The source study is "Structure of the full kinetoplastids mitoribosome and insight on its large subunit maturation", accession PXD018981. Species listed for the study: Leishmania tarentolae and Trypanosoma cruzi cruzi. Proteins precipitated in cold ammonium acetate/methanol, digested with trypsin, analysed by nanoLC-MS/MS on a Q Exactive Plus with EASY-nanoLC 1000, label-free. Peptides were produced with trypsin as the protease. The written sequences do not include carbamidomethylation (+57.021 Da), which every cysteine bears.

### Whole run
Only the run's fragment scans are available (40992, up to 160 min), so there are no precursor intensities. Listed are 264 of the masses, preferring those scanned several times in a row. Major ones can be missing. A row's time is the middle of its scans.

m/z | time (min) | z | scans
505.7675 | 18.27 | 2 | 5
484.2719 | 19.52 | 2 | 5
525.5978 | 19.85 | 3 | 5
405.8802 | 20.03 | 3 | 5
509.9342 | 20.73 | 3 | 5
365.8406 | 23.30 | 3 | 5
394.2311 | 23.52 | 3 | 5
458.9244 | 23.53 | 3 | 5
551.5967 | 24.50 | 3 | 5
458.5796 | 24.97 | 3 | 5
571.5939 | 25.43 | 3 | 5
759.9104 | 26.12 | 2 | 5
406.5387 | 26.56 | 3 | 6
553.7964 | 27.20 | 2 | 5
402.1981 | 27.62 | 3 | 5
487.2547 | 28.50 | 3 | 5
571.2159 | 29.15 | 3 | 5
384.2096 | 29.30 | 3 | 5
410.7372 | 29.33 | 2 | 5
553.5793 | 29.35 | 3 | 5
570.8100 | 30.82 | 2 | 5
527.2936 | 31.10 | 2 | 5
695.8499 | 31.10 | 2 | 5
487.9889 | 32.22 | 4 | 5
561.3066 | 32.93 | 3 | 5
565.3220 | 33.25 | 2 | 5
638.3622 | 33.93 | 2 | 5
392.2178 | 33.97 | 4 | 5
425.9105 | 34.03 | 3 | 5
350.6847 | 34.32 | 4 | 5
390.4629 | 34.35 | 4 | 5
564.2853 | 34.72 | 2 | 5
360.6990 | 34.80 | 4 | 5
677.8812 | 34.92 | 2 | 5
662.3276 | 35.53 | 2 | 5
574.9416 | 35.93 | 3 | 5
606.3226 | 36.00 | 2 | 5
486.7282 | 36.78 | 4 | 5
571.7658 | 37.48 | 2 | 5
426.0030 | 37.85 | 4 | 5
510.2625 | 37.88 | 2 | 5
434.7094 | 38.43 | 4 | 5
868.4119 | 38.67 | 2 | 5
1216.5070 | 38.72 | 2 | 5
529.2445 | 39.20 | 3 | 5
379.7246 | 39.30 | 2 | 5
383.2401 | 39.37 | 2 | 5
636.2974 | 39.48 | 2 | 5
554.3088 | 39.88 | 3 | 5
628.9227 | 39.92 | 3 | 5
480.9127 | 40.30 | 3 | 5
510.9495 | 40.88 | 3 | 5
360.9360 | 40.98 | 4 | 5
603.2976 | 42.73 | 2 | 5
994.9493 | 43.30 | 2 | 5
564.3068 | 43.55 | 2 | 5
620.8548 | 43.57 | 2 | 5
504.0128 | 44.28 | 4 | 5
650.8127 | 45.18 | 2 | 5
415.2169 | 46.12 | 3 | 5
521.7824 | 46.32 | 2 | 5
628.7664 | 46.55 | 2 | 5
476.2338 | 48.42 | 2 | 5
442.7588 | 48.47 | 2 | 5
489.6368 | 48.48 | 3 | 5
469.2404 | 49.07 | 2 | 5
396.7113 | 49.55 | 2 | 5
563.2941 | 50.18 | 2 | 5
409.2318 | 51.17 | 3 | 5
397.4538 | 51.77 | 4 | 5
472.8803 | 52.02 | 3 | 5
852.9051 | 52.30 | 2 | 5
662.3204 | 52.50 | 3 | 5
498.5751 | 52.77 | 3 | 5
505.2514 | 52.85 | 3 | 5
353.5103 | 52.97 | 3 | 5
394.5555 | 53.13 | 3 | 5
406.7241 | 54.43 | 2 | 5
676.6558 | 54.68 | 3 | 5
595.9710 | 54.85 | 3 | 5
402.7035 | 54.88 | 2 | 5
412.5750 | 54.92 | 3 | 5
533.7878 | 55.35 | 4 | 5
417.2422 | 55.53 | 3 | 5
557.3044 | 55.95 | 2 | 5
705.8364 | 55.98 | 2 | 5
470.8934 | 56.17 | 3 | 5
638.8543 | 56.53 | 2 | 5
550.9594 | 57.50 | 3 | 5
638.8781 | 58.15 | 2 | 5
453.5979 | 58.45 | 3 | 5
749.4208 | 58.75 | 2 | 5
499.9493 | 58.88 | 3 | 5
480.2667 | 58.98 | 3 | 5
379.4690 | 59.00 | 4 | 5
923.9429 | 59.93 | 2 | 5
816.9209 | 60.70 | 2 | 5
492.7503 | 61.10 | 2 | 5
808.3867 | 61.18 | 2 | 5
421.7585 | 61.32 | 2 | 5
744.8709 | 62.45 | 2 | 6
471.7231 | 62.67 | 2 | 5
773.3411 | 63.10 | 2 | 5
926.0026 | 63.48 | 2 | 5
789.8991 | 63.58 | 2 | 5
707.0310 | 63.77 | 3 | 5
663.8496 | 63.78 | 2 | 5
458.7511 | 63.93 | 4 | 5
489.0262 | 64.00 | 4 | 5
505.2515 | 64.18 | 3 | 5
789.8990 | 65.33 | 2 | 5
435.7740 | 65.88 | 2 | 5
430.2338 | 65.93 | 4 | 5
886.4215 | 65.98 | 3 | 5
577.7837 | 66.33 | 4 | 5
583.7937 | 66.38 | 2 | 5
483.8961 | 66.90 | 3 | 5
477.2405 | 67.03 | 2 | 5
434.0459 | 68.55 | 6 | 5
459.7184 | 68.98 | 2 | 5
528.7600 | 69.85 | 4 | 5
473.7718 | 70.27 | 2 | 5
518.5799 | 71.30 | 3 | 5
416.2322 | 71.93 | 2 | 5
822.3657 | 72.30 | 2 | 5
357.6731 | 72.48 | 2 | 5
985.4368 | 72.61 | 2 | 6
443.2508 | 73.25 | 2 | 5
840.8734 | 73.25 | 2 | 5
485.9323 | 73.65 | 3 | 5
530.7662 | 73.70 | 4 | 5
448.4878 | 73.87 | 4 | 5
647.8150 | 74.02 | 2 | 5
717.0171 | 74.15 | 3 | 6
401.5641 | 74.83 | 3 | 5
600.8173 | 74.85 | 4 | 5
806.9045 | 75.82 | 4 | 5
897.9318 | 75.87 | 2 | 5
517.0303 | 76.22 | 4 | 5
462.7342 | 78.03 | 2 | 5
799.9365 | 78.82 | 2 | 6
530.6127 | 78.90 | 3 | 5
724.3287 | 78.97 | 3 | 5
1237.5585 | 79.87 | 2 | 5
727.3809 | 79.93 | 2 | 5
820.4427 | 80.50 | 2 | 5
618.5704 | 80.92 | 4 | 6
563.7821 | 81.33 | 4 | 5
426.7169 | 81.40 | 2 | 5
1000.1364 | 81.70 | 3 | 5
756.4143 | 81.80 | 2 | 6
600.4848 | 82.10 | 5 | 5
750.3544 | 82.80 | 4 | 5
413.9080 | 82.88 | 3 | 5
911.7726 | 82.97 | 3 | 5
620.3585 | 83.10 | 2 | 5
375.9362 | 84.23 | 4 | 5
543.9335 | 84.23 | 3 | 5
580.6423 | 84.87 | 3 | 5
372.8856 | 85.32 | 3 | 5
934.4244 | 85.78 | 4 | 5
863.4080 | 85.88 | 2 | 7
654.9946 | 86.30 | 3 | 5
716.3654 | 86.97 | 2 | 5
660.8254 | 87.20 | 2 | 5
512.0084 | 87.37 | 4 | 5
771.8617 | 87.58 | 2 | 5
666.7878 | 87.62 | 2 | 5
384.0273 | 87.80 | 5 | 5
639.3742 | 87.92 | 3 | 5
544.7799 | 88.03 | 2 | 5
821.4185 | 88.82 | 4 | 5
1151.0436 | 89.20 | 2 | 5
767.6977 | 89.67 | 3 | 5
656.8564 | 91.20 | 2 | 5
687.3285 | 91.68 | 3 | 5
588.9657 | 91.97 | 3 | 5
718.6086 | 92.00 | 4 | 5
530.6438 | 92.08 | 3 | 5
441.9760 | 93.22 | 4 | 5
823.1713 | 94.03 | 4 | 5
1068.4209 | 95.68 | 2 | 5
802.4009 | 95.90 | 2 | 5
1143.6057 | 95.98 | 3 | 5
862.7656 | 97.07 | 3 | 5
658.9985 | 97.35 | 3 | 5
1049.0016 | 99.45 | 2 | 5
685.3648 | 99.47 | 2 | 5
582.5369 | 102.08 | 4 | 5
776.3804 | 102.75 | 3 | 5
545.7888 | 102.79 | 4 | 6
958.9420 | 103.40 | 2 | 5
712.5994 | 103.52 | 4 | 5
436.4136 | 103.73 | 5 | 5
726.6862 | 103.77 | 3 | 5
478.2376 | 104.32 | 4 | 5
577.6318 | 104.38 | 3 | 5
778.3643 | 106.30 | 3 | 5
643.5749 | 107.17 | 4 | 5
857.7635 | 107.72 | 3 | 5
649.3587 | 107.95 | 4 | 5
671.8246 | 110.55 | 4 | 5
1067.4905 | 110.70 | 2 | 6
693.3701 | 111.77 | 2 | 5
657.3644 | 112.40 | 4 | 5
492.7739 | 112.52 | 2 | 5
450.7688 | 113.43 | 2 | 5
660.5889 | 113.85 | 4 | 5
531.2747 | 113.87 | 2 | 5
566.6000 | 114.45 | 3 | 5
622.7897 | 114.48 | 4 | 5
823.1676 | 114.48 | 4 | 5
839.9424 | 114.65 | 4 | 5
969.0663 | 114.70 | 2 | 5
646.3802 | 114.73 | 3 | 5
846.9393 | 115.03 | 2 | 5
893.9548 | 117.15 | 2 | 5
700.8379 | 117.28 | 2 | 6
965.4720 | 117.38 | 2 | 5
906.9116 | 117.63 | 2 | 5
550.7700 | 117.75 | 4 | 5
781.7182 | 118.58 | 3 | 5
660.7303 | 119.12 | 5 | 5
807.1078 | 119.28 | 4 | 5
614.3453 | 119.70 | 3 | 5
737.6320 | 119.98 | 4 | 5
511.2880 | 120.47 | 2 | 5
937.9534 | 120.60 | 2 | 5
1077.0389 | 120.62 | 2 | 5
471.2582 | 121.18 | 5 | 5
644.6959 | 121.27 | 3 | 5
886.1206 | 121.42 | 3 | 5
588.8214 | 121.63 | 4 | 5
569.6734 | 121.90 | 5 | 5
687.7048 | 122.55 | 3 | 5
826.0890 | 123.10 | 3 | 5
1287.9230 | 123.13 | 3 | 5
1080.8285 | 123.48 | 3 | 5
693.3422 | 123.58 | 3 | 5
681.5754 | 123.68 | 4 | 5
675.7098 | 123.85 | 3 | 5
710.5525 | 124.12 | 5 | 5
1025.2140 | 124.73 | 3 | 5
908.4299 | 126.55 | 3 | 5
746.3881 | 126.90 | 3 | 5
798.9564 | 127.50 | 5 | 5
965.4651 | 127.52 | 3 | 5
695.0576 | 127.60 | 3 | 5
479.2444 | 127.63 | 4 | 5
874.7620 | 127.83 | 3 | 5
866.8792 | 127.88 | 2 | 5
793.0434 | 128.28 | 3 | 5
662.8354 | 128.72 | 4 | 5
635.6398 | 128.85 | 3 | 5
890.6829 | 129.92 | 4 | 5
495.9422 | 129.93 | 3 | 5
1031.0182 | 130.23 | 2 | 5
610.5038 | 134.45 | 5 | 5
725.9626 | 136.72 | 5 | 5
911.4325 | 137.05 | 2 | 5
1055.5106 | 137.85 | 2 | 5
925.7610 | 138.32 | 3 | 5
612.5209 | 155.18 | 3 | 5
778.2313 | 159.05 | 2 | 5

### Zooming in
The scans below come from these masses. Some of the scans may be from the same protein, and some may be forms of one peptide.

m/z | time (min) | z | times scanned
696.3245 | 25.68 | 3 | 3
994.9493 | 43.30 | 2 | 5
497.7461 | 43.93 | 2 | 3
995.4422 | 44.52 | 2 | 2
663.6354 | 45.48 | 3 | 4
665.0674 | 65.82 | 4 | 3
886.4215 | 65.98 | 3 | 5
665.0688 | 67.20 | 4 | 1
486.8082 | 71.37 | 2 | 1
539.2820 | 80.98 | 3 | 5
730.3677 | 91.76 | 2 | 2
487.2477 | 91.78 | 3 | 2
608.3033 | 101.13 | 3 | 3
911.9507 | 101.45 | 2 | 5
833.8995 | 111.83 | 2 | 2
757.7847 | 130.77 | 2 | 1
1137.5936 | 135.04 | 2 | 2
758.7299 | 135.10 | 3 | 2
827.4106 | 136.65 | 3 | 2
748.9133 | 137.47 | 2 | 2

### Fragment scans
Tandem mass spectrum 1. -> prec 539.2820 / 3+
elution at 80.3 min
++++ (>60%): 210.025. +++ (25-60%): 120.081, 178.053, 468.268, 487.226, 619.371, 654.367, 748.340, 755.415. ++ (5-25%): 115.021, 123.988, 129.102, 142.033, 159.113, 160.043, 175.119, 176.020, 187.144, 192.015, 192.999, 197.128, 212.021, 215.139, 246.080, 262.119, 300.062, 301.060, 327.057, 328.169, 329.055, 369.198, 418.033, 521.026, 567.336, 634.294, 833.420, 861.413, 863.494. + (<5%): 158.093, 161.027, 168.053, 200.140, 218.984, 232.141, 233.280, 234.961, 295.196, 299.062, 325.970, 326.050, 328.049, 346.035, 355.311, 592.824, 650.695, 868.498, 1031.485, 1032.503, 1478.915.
Peak labels: 175.119 y1; 369.198 y3; 468.268 y4; 567.336 y5; 654.367 y6; 755.415 y7; 868.498 y8; 487.226 b5; 634.294 b6; 748.340 b7; 861.413 b8; 158.093 y1-NH3; 1031.485 b10-H2O; 833.420 a8; 120.081 imm F
Leading candidate: RGSGEFNLTSVVGHR (99%)
From: Uncharacterized protein (LtaPh_1612200, A0A640KCQ4)

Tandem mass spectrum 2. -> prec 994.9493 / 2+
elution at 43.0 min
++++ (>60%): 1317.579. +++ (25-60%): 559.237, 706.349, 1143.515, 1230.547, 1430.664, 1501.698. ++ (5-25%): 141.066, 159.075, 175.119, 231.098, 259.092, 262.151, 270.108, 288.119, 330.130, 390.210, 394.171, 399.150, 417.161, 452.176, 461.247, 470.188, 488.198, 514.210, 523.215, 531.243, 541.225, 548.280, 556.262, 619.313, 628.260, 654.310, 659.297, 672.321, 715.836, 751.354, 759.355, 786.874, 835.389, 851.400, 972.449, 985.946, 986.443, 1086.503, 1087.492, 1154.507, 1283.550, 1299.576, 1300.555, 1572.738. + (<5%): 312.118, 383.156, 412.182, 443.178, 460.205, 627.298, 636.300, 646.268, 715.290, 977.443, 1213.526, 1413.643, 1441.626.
Peak labels: 175.119 y1; 262.151 y2; 390.210 y3; 461.247 y4; 548.280 y5; 619.313 y6; 706.349 y7; 835.389 y8; 972.449 y9; 1086.503 y10; 1143.515 y11; 1230.547 y12; 1317.579 y13; 659.297 y13²⁺; 1430.664 y14; 715.836 y14²⁺; 1501.698 y15; 751.354 y15²⁺; 1572.738 y16; 786.874 y16²⁺; 851.400 y17²⁺; 159.075 b2; 288.119 b3; 417.161 b4; 488.198 b5; 559.237 b6; 672.321 b7; 759.355 b8; 1154.507 b12; 1283.550 b13; 1441.626 b15; 1213.526 y12-NH3; 1299.576 y13-H2O; 1300.555 y13-NH3; 1413.643 y14-NH3; 141.066 b2-H2O; 270.108 b3-H2O; 399.150 b4-H2O; 470.188 b5-H2O; 541.225 b6-H2O; 654.310 b7-H2O; 460.205 a5; 531.243 a6; 985.946 precursor-H2O²⁺; 986.443 precursor-NH3²⁺; 231.098 TE internal; 259.092 EE internal; 312.118 EEA-H2O internal; 330.130 EEA internal
Leading candidate: GTEEAALSSGNHESASAQSR (99%)
From: Uncharacterized protein (LtaPh_1612200, A0A640KCQ4)

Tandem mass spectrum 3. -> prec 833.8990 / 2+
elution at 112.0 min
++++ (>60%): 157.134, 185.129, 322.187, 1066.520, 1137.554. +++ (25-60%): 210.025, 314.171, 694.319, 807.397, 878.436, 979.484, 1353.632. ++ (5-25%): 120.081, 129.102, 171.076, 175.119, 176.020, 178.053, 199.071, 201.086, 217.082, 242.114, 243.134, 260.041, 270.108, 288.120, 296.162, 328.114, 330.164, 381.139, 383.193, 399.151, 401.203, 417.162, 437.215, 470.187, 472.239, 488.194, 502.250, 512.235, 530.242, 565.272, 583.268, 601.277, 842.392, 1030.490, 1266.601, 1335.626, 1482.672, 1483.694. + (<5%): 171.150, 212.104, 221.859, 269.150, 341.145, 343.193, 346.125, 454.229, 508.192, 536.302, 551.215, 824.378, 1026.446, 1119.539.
Peak labels: 175.119 y1; 322.187 y2; 437.215 y3; 565.272 y4; 694.319 y5; 807.397 y6; 878.436 y7; 979.484 y8; 1066.520 y9; 1137.554 y10; 1266.601 y11; 1353.632 y12; 1482.672 y13; 185.129 b2; 314.171 b3; 401.203 b4; 530.242 b5; 601.277 b6; 1119.539 y10-H2O; 1335.626 y12-H2O; 296.162 b3-H2O; 383.193 b4-H2O; 512.235 b5-H2O; 583.268 b6-H2O; 842.392 b9-H2O; 157.134 a2; 502.250 a5; 199.071 ES-H2O internal; 201.086 EA internal; 217.082 ES internal; 243.134 LE internal; 270.108 SEA-H2O internal; 288.120 SEA internal; 328.114 ESE-H2O internal; 330.164 LES internal; 346.125 ESE internal; 417.162 ESEA internal; 120.081 imm F
Leading candidate: ALESEASTAIEQDFR (99%)
From: Uncharacterized protein (LtaPh_1612200, A0A640KCQ4)

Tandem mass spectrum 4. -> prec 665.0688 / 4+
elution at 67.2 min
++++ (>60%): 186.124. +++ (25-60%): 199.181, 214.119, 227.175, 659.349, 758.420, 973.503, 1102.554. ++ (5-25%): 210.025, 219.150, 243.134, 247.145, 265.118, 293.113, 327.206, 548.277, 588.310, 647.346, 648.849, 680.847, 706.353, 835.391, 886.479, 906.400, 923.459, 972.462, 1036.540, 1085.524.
Compared with scan 2, this peptide measures about 668.36 Da heavier. The peaks in common include scan 2's y5, y7, y8 and y9. Moved by the same mass: that scan's b4 to 1085.524 (b10 here).
Peak labels: 548.277 y5; 706.353 y7; 835.391 y8; 972.462 y9; 214.119 b2; 327.206 b3; 1085.524 b10; 186.124 a2
Leading candidate: NVLEGRGTEEAALSSGNHESASAQSR (90%)
From: Uncharacterized protein (LtaPh_1612200, A0A640KCQ4)
Likely co-fragmented peptide: LIESGAVAGVQER (2+, m/z 664.86): 227.175 b2; 588.310 y5; 659.349 y6; 758.420 y7; 886.479 y9; 973.503 y10; 1102.554 y11

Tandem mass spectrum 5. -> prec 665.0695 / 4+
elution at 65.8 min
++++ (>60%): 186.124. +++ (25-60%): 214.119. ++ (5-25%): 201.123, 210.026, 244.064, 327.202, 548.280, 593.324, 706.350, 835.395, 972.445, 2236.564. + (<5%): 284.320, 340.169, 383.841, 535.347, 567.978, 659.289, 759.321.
Same precursor as scan 4. Recurring here: that scan's b2, b3, y5, y7, y8 and y9.
Peak labels: 548.280 y5; 706.350 y7; 835.395 y8; 972.445 y9; 659.289 y13²⁺; 214.119 b2; 327.202 b3; 186.124 a2; 201.123 LS internal
Leading candidate: NVLEGRGTEEAALSSGNHESASAQSR (90%)
From: Uncharacterized protein (LtaPh_1612200, A0A640KCQ4)

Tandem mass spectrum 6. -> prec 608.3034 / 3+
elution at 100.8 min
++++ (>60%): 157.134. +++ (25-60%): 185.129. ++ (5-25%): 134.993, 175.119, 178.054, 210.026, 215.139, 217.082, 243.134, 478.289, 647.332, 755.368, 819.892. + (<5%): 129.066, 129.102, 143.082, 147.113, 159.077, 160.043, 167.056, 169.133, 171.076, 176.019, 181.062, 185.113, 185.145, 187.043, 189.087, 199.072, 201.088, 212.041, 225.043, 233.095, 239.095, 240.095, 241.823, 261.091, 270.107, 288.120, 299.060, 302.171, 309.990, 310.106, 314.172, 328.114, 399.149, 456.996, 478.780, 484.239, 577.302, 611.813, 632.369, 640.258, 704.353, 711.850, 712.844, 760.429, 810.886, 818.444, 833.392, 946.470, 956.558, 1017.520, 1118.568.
Relative to scan 3, the neutral mass is about 156.10 Da heavier. Shared peaks include that scan's b2, b3 and y1. Shifted by that mass: scan 3's y2 to 478.289 (y3 here).
Peak labels: 175.119 y1; 478.289 y3; 611.813 y10²⁺; 647.332 y11²⁺; 711.850 y12²⁺; 755.368 y13²⁺; 819.892 y14²⁺; 185.129 b2; 314.172 b3; 704.353 y5-NH3; 833.392 y6-NH3; 946.470 y7-NH3; 1017.520 y8-NH3; 1118.568 y9-NH3; 810.886 y14-H2O²⁺; 157.134 a2; 159.077 AS internal; 171.076 ST-H2O internal; 189.087 ST internal; 199.072 ES-H2O internal; 201.088 EA internal; 215.139 LE-CO internal; 217.082 ES internal; 243.134 LE internal; 270.107 SEA-H2O internal; 288.120 SEA internal
Leading candidate: ALESEASTAIEQDFRR (90%)
From: Uncharacterized protein (LtaPh_1612200, A0A640KCQ4)

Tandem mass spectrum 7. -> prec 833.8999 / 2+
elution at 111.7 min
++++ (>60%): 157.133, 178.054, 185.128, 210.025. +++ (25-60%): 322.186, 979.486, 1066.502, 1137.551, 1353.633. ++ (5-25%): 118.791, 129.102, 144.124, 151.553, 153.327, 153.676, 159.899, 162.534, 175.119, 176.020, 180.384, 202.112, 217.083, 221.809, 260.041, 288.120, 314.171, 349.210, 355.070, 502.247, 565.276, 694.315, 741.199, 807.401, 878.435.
The same precursor as scan 3 and at about the same time. Shared peaks include scan 3's y4, y5, y6, y7, y8, y9, y10 and y12.
Peak labels: 175.119 y1; 322.186 y2; 565.276 y4; 694.315 y5; 807.401 y6; 878.435 y7; 979.486 y8; 1066.502 y9; 1137.551 y10; 1353.633 y12; 185.128 b2; 314.171 b3; 157.133 a2; 217.083 ES internal; 288.120 SEA internal
Leading candidate: ALESEASTAIEQDFR (99%)
From: Uncharacterized protein (LtaPh_1612200, A0A640KCQ4)

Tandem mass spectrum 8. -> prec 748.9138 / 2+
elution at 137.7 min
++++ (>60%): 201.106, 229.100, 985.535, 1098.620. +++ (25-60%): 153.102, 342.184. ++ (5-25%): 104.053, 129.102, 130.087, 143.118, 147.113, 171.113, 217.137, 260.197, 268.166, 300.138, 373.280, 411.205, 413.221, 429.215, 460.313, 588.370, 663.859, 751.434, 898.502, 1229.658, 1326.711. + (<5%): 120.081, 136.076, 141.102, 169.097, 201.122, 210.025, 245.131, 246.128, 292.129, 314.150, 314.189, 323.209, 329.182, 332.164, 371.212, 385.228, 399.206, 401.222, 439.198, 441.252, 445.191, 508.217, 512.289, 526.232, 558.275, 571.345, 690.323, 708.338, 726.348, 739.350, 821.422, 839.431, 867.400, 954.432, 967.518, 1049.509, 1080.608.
Peak labels: 147.113 y1; 260.197 y2; 373.280 y3; 460.313 y4; 588.370 y5; 751.434 y6; 898.502 y7; 985.535 y8; 1098.620 y9; 1229.658 y10; 1326.711 y11; 663.859 y11²⁺; 171.113 b2; 268.166 b3; 399.206 b4; 512.289 b5; 129.102 y1-H2O; 130.087 y1-NH3; 571.345 y5-NH3; 967.518 y8-H2O; 1080.608 y9-H2O; 153.102 b2-H2O; 143.118 a2; 371.212 a4; 141.102 AP-CO internal; 169.097 AP internal; 201.106 PM-CO internal; 201.122 LS internal; 217.137 ML-CO internal; 229.100 PM internal; 245.131 ML internal; 292.129 YQ internal; 300.138 APM internal; 314.150 MLS-H2O internal; 329.182 QSL internal; 332.164 MLS internal; 342.184 PML internal; 413.221 APML internal; 429.215 PMLS internal; 439.198 FYQ internal; 526.232 SFYQ internal; 739.350 PMLSFY internal; 104.053 imm M; 120.081 imm F; 136.076 imm Y
Leading candidate: VAPMLSFYQSLLK (99%)
From: Uncharacterized protein (LtaPh_1612200, A0A640KCQ4)

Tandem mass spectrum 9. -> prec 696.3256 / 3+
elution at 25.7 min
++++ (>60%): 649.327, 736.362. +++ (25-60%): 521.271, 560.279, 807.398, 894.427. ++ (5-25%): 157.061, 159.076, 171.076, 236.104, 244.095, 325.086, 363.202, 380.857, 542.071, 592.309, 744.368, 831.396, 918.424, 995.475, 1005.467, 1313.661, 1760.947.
Peak labels: 363.202 y3; 521.271 y5; 592.309 y6; 649.327 y7; 736.362 y8; 807.398 y9; 894.427 y10; 995.475 y11; 560.279 b6; 744.368 b8; 831.396 b9; 918.424 b10; 1005.467 b11; 159.076 AS internal
Leading candidate: SRASASPSSSSSTSASGASASTR (99%)
From: Uncharacterized protein (LtaPh_1612200, A0A640KCQ4)

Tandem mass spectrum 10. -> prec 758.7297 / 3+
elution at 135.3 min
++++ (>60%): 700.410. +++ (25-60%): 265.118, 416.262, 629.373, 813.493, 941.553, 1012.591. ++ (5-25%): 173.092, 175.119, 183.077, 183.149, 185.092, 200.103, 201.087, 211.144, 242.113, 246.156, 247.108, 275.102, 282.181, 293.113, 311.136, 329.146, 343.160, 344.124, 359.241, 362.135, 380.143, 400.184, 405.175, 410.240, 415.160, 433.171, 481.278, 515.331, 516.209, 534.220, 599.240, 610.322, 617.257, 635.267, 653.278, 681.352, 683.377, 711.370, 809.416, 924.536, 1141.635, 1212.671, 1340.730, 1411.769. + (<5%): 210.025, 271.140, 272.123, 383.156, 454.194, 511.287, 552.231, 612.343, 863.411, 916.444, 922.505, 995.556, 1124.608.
Peak labels: 175.119 y1; 246.156 y2; 359.241 y3; 416.262 y4; 515.331 y5; 629.373 y6; 700.410 y7; 813.493 y8; 941.553 y9; 1012.591 y10; 1141.635 y11; 1212.671 y12; 1340.730 y13; 1411.769 y14; 293.113 b2; 380.143 b3; 552.231 b5; 653.278 b6; 863.411 b8; 612.343 y6-NH3; 995.556 y10-NH3; 1124.608 y11-NH3; 275.102 b2-H2O; 362.135 b3-H2O; 433.171 b4-H2O; 534.220 b5-H2O; 635.267 b6-H2O; 916.444 b9-H2O; 265.118 a2; 173.092 AT internal; 183.077 AE-H2O internal; 183.149 PL-CO internal; 200.103 AQ internal; 201.087 AE internal; 211.144 PL internal; 271.140 AQA internal; 272.123 AEA internal; 282.181 PLA internal; 311.136 QAE-H2O internal; 329.146 QAE internal; 400.184 AQAE internal; 410.240 PLAQ internal; 481.278 PLAQA internal; 610.322 PLAQAE internal
Leading candidate: EYSATTPLAQAEAQIANVGLAR (99%)
From: Uncharacterized protein (LtaPh_1612200, A0A640KCQ4)

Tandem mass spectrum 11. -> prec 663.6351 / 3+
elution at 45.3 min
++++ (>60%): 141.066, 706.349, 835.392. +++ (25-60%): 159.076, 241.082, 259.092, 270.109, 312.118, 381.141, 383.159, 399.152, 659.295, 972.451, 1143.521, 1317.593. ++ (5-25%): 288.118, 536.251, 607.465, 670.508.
The same neutral mass as scan 2, at another charge, but 2 min later. The peaks in common include scan 2's b2, b3, y7, y8, y9, y11, y13 and y13²⁺.
Peak labels: 706.349 y7; 835.392 y8; 972.451 y9; 1143.521 y11; 1317.593 y13; 659.295 y13²⁺; 159.076 b2; 288.118 b3; 141.066 b2-H2O; 270.109 b3-H2O; 399.152 b4-H2O; 241.082 EE-H2O internal; 259.092 EE internal
Leading candidate: GTEEAALSSGNHESASAQSR (90%)
From: Uncharacterized protein (LtaPh_1612200, A0A640KCQ4)

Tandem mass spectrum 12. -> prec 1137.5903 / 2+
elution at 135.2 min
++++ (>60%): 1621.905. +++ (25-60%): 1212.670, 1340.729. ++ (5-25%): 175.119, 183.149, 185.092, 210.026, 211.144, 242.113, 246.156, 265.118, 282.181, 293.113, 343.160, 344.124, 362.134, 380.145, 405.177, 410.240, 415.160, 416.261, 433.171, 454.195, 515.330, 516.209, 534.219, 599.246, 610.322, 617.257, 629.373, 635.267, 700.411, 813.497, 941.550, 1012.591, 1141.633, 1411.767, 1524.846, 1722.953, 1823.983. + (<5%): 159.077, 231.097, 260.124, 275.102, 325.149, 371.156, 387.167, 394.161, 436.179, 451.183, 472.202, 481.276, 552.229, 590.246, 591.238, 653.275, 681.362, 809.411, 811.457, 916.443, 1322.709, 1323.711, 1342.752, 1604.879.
The same neutral mass as scan 10, at another charge and at about the same time. Recurring here: scan 10's y7, y8, y9, y10, y11, y12, y13 and y14.
Peak labels: 175.119 y1; 246.156 y2; 416.261 y4; 515.330 y5; 629.373 y6; 700.411 y7; 813.497 y8; 941.550 y9; 1012.591 y10; 1141.633 y11; 1212.670 y12; 1340.729 y13; 1411.767 y14; 1524.846 y15; 1621.905 y16; 811.457 y16²⁺; 1722.953 y17; 1823.983 y18; 293.113 b2; 380.145 b3; 451.183 b4; 552.229 b5; 653.275 b6; 1322.709 y13-H2O; 1323.711 y13-NH3; 1604.879 y16-NH3; 275.102 b2-H2O; 362.134 b3-H2O; 433.171 b4-H2O; 534.219 b5-H2O; 635.267 b6-H2O; 916.443 b9-H2O; 265.118 a2; 159.077 SA internal; 183.149 PL-CO internal; 211.144 PL internal; 242.113 SAT-H2O internal; 260.124 SAT internal; 282.181 PLA internal; 410.240 PLAQ internal; 481.276 PLAQA internal; 610.322 PLAQAE internal
Leading candidate: EYSATTPLAQAEAQIANVGLAR (99%)
From: Uncharacterized protein (LtaPh_1612200, A0A640KCQ4)

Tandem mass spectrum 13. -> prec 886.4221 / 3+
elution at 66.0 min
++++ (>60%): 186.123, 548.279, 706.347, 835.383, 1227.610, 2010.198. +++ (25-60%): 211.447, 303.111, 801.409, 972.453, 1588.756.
Same neutral mass as scan 4, in a different charge state. Recurring here: that scan's y5, y7, y8 and y9.
Peak labels: 548.279 y5; 706.347 y7; 835.383 y8; 972.453 y9; 1227.610 b12; 186.123 a2
Leading candidate: NVLEGRGTEEAALSSGNHESASAQSR (60%)
From: Uncharacterized protein (LtaPh_1612200, A0A640KCQ4), if the peptide is right

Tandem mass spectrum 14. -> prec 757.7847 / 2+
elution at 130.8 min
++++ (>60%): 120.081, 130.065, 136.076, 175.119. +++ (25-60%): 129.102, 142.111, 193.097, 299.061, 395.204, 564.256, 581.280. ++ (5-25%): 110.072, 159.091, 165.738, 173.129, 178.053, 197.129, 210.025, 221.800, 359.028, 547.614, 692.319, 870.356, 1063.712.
Peak labels: nothing assigned
Leading candidate: no confident match

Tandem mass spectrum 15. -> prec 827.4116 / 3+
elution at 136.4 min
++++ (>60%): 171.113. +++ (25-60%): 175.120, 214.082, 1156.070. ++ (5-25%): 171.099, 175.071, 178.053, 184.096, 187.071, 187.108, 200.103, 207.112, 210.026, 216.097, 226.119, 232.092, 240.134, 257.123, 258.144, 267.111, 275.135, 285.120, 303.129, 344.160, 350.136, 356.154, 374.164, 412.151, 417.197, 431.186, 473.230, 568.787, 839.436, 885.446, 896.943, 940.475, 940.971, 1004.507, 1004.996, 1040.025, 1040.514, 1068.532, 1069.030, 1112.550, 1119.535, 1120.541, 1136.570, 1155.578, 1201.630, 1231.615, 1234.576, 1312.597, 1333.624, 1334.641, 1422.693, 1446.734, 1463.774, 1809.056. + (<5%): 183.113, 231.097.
Peak labels: 175.120 y1; 1136.570 y8; 568.787 y8²⁺; 839.436 y13²⁺; 896.943 y14²⁺; 940.475 y15²⁺; 1004.507 y16²⁺; 1040.025 y17²⁺; 1068.532 y18²⁺; 1155.578 y20²⁺; 171.113 b2; 258.144 b3; 473.230 b6; 885.446 y6-NH3; 1119.535 y8-NH3; 1234.576 y9-NH3; 1333.624 y10-NH3; 1446.734 y11-NH3; 240.134 b3-H2O; 1112.550 b12-H2O; 175.071 SS internal; 187.108 VS internal; 200.103 AQ internal; 214.082 SSG-H2O internal; 216.097 QS internal; 232.092 SSG internal; 257.123 GAQ internal; 303.129 SSGA internal; 344.160 SGAQ internal; 350.136 DSF internal; 417.197 SDTL internal; 940.971 y15²⁺ isotope; 1120.541 y8-NH3 isotope
Leading candidate: AVSSGAQSDTLLVDSFNRFFYR (90%)
From: Uncharacterized protein (LtaPh_1612200, A0A640KCQ4)

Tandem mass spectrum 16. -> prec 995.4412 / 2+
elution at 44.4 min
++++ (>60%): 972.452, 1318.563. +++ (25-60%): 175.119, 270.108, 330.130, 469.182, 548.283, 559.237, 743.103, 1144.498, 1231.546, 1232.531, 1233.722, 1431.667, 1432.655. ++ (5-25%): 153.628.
Against scan 2, this peptide measures about 0.98 Da heavier. Shared peaks include scan 2's b6, y1, y5 and y9. Shifted by that mass: that scan's y11 to 1144.498, y12 to 1231.546, y13 to 1318.563, y14 to 1431.667.
Peak labels: 175.119 y1; 548.283 y5; 972.452 y9; 1144.498 y11; 1231.546 y12; 1318.563 y13; 1431.667 y14; 559.237 b6; 270.108 b3-H2O; 330.130 EEA internal
Leading candidate: GTEEAALSSGN(deam)HESASAQSR (90%)
From: Uncharacterized protein (LtaPh_1612200, A0A640KCQ4)

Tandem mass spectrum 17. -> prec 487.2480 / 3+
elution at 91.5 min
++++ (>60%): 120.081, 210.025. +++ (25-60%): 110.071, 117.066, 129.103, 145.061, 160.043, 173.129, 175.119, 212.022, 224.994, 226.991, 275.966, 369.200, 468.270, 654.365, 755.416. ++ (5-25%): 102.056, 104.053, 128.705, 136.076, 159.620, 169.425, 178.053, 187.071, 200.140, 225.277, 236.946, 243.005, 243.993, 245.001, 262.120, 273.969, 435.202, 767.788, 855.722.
Relative to scan 1, this peptide measures about 156.10 Da lighter. Recurring here: that scan's y1, y3, y4, y6 and y7.
Peak labels: 175.119 y1; 369.200 y3; 468.270 y4; 654.365 y6; 755.416 y7; 145.061 b2; 117.066 a2; 102.056 imm E; 110.071 imm H; 120.081 imm F
Leading candidate: GSGEFNLTSVVGHR (90%)
From: Uncharacterized protein (LtaPh_1612200, A0A640KCQ4)

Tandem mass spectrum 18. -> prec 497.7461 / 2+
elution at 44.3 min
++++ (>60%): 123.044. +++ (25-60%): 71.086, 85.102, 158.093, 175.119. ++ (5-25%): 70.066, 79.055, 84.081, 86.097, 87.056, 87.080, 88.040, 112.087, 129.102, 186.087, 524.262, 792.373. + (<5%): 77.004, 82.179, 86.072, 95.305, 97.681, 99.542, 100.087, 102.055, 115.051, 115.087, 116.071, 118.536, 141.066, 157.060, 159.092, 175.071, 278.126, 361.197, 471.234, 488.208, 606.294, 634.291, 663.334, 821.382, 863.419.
Peak labels: 175.119 y1; 361.197 y2; 524.262 y3; 186.087 b2; 471.234 b4; 634.291 b5; 663.334 y4-NH3; 792.373 y5-NH3; 863.419 y6-NH3; 87.056 a1; 158.093 a2; 102.055 imm E; 112.087 imm R-NH3; 159.092 imm W
Leading candidate: NAERYWR (98%)
From: Uncharacterized protein (LtaPh_1612200, A0A640KCQ4)

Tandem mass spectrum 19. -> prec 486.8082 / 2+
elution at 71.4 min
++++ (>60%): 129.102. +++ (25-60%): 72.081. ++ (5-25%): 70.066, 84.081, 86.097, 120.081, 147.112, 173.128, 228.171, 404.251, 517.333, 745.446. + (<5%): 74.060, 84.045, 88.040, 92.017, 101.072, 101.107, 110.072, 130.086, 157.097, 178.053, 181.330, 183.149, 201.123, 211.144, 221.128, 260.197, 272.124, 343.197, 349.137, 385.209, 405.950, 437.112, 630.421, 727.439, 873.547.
Peak labels: 147.112 y1; 260.197 y2; 404.251 y4; 517.333 y5; 630.421 y6; 745.446 y7; 873.547 y8; 228.171 b2; 343.197 b3; 129.102 y1-H2O; 130.086 y1-NH3; 727.439 y7-H2O; 211.144 b2-NH3; 72.081 imm V; 84.081 imm K-NH3; 86.097 imm L/I; 88.040 imm D; 101.107 imm K
Leading candidate: VKDLLGSLK (99%)
From: Uncharacterized protein (LtaPh_1612200, A0A640KCQ4)

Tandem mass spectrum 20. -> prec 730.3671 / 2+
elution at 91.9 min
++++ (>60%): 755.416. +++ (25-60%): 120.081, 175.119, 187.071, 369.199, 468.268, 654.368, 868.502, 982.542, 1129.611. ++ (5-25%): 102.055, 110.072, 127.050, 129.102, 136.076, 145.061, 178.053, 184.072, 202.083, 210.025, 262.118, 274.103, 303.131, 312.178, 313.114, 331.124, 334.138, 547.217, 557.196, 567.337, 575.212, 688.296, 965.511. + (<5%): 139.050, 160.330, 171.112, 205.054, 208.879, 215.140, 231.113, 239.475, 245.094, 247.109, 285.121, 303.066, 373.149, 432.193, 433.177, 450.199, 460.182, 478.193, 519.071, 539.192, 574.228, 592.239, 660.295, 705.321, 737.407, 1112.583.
Same neutral mass as scan 17, at another charge and at about the same time. Shared peaks include scan 17's b2, y1, y3, y4, y6 and y7.
Peak labels: 175.119 y1; 312.178 y2; 369.199 y3; 468.268 y4; 567.337 y5; 654.368 y6; 755.416 y7; 868.502 y8; 982.542 y9; 1129.611 y10; 145.061 b2; 202.083 b3; 331.124 b4; 478.193 b5; 592.239 b6; 705.321 b7; 737.407 y7-H2O; 965.511 y9-NH3; 1112.583 y10-NH3; 127.050 b2-H2O; 184.072 b3-H2O; 313.114 b4-H2O; 460.182 b5-H2O; 574.228 b6-H2O; 575.212 b6-NH3; 688.296 b7-NH3; 303.131 a4; 450.199 a5; 187.071 GE internal; 215.140 LT internal; 262.118 FN internal; 274.103 SGE internal; 334.138 GEF internal; 102.055 imm E; 110.072 imm H; 120.081 imm F
Leading candidate: GSGEFNLTSVVGHR (99%)
From: Uncharacterized protein (LtaPh_1612200, A0A640KCQ4)

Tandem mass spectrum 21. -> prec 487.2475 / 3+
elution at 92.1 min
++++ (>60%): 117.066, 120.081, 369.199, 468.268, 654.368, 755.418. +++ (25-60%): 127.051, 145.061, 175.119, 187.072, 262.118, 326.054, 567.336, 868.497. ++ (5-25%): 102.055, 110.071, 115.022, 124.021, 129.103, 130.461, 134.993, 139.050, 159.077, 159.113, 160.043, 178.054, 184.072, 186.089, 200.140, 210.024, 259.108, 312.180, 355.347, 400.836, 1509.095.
Same neutral mass as scan 20, at another charge and at about the same time. Shared peaks include that scan's y1, y2, y3, y4, y5, y6, y7 and y8.
Peak labels: 175.119 y1; 312.180 y2; 369.199 y3; 468.268 y4; 567.336 y5; 654.368 y6; 755.418 y7; 868.497 y8; 145.061 b2; 127.051 b2-H2O; 184.072 b3-H2O; 117.066 a2; 159.077 GE-CO internal; 187.072 GE internal; 262.118 FN internal; 102.055 imm E; 110.071 imm H; 120.081 imm F
Leading candidate: GSGEFNLTSVVGHR (99%)
From: Uncharacterized protein (LtaPh_1612200, A0A640KCQ4)

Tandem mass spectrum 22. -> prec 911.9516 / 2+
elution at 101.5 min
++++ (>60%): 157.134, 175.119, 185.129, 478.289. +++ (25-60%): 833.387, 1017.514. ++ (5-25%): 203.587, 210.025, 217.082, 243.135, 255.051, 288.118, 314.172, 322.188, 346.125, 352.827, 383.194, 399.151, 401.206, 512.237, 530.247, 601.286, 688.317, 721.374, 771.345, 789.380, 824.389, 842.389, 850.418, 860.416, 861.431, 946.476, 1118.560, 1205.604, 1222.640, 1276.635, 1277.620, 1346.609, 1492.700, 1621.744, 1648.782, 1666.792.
The same neutral mass as scan 6, at another charge. The peaks in common include that scan's b2, b3, y1 and y3.
Peak labels: 175.119 y1; 478.289 y3; 721.374 y5; 850.418 y6; 1222.640 y10; 185.129 b2; 314.172 b3; 401.206 b4; 530.247 b5; 601.286 b6; 688.317 b7; 1492.700 b14; 1648.782 b15; 833.387 y6-NH3; 946.476 y7-NH3; 1017.514 y8-NH3; 1118.560 y9-NH3; 1205.604 y10-NH3; 1276.635 y11-NH3; 1621.744 y14-NH3; 383.194 b4-H2O; 512.237 b5-H2O; 771.345 b8-H2O; 842.389 b9-H2O; 157.134 a2; 217.082 ES internal; 243.135 LE internal; 288.118 SEA internal; 346.125 ESE internal
Leading candidate: ALESEASTAIEQDFRR (99%)
From: Uncharacterized protein (LtaPh_1612200, A0A640KCQ4)

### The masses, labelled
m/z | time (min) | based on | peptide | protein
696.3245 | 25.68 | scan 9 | SRASASPSSSSSTSASGASASTR | Uncharacterized protein (A0A640KCQ4)
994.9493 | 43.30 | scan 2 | GTEEAALSSGNHESASAQSR | Uncharacterized protein (A0A640KCQ4)
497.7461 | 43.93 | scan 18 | NAERYWR | Uncharacterized protein (A0A640KCQ4)
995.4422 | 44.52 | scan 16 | GTEEAALSSGN(deam)HESASAQSR | Uncharacterized protein (A0A640KCQ4)
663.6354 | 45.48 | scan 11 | GTEEAALSSGNHESASAQSR | Uncharacterized protein (A0A640KCQ4)
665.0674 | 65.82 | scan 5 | NVLEGRGTEEAALSSGNHESASAQSR | Uncharacterized protein (A0A640KCQ4)
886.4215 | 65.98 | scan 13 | NVLEGRGTEEAALSSGNHESASAQSR (uncertain) | Uncharacterized protein (A0A640KCQ4), if the peptide is right
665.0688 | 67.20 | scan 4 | NVLEGRGTEEAALSSGNHESASAQSR | Uncharacterized protein (A0A640KCQ4)
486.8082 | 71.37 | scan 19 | VKDLLGSLK | Uncharacterized protein (A0A640KCQ4)
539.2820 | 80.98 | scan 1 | RGSGEFNLTSVVGHR | Uncharacterized protein (A0A640KCQ4)
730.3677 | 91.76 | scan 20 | GSGEFNLTSVVGHR | Uncharacterized protein (A0A640KCQ4)
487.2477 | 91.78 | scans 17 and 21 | GSGEFNLTSVVGHR | Uncharacterized protein (A0A640KCQ4)
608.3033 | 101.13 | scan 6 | ALESEASTAIEQDFRR | Uncharacterized protein (A0A640KCQ4)
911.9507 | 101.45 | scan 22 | ALESEASTAIEQDFRR | Uncharacterized protein (A0A640KCQ4)
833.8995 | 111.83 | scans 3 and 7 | ALESEASTAIEQDFR | Uncharacterized protein (A0A640KCQ4)
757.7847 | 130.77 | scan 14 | unassigned | -
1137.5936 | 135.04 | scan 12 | EYSATTPLAQAEAQIANVGLAR | Uncharacterized protein (A0A640KCQ4)
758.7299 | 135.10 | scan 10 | EYSATTPLAQAEAQIANVGLAR | Uncharacterized protein (A0A640KCQ4)
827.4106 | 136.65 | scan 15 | AVSSGAQSDTLLVDSFNRFFYR | Uncharacterized protein (A0A640KCQ4)
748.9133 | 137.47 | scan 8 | VAPMLSFYQSLLK | Uncharacterized protein (A0A640KCQ4)

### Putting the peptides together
- Scans 1, 2, 3, 4, 5, 6, 7, 8, 9, 10, 11, 12, 15, 16, 17, 18, 19, 20, 21 and 22: 12 peptides of Uncharacterized protein (LtaPh_1612200, A0A640KCQ4). These scans cover residues 1587-1692, 1711-1725 and 1735-1766 of its 1813 residues. Scan 13 may belong here too.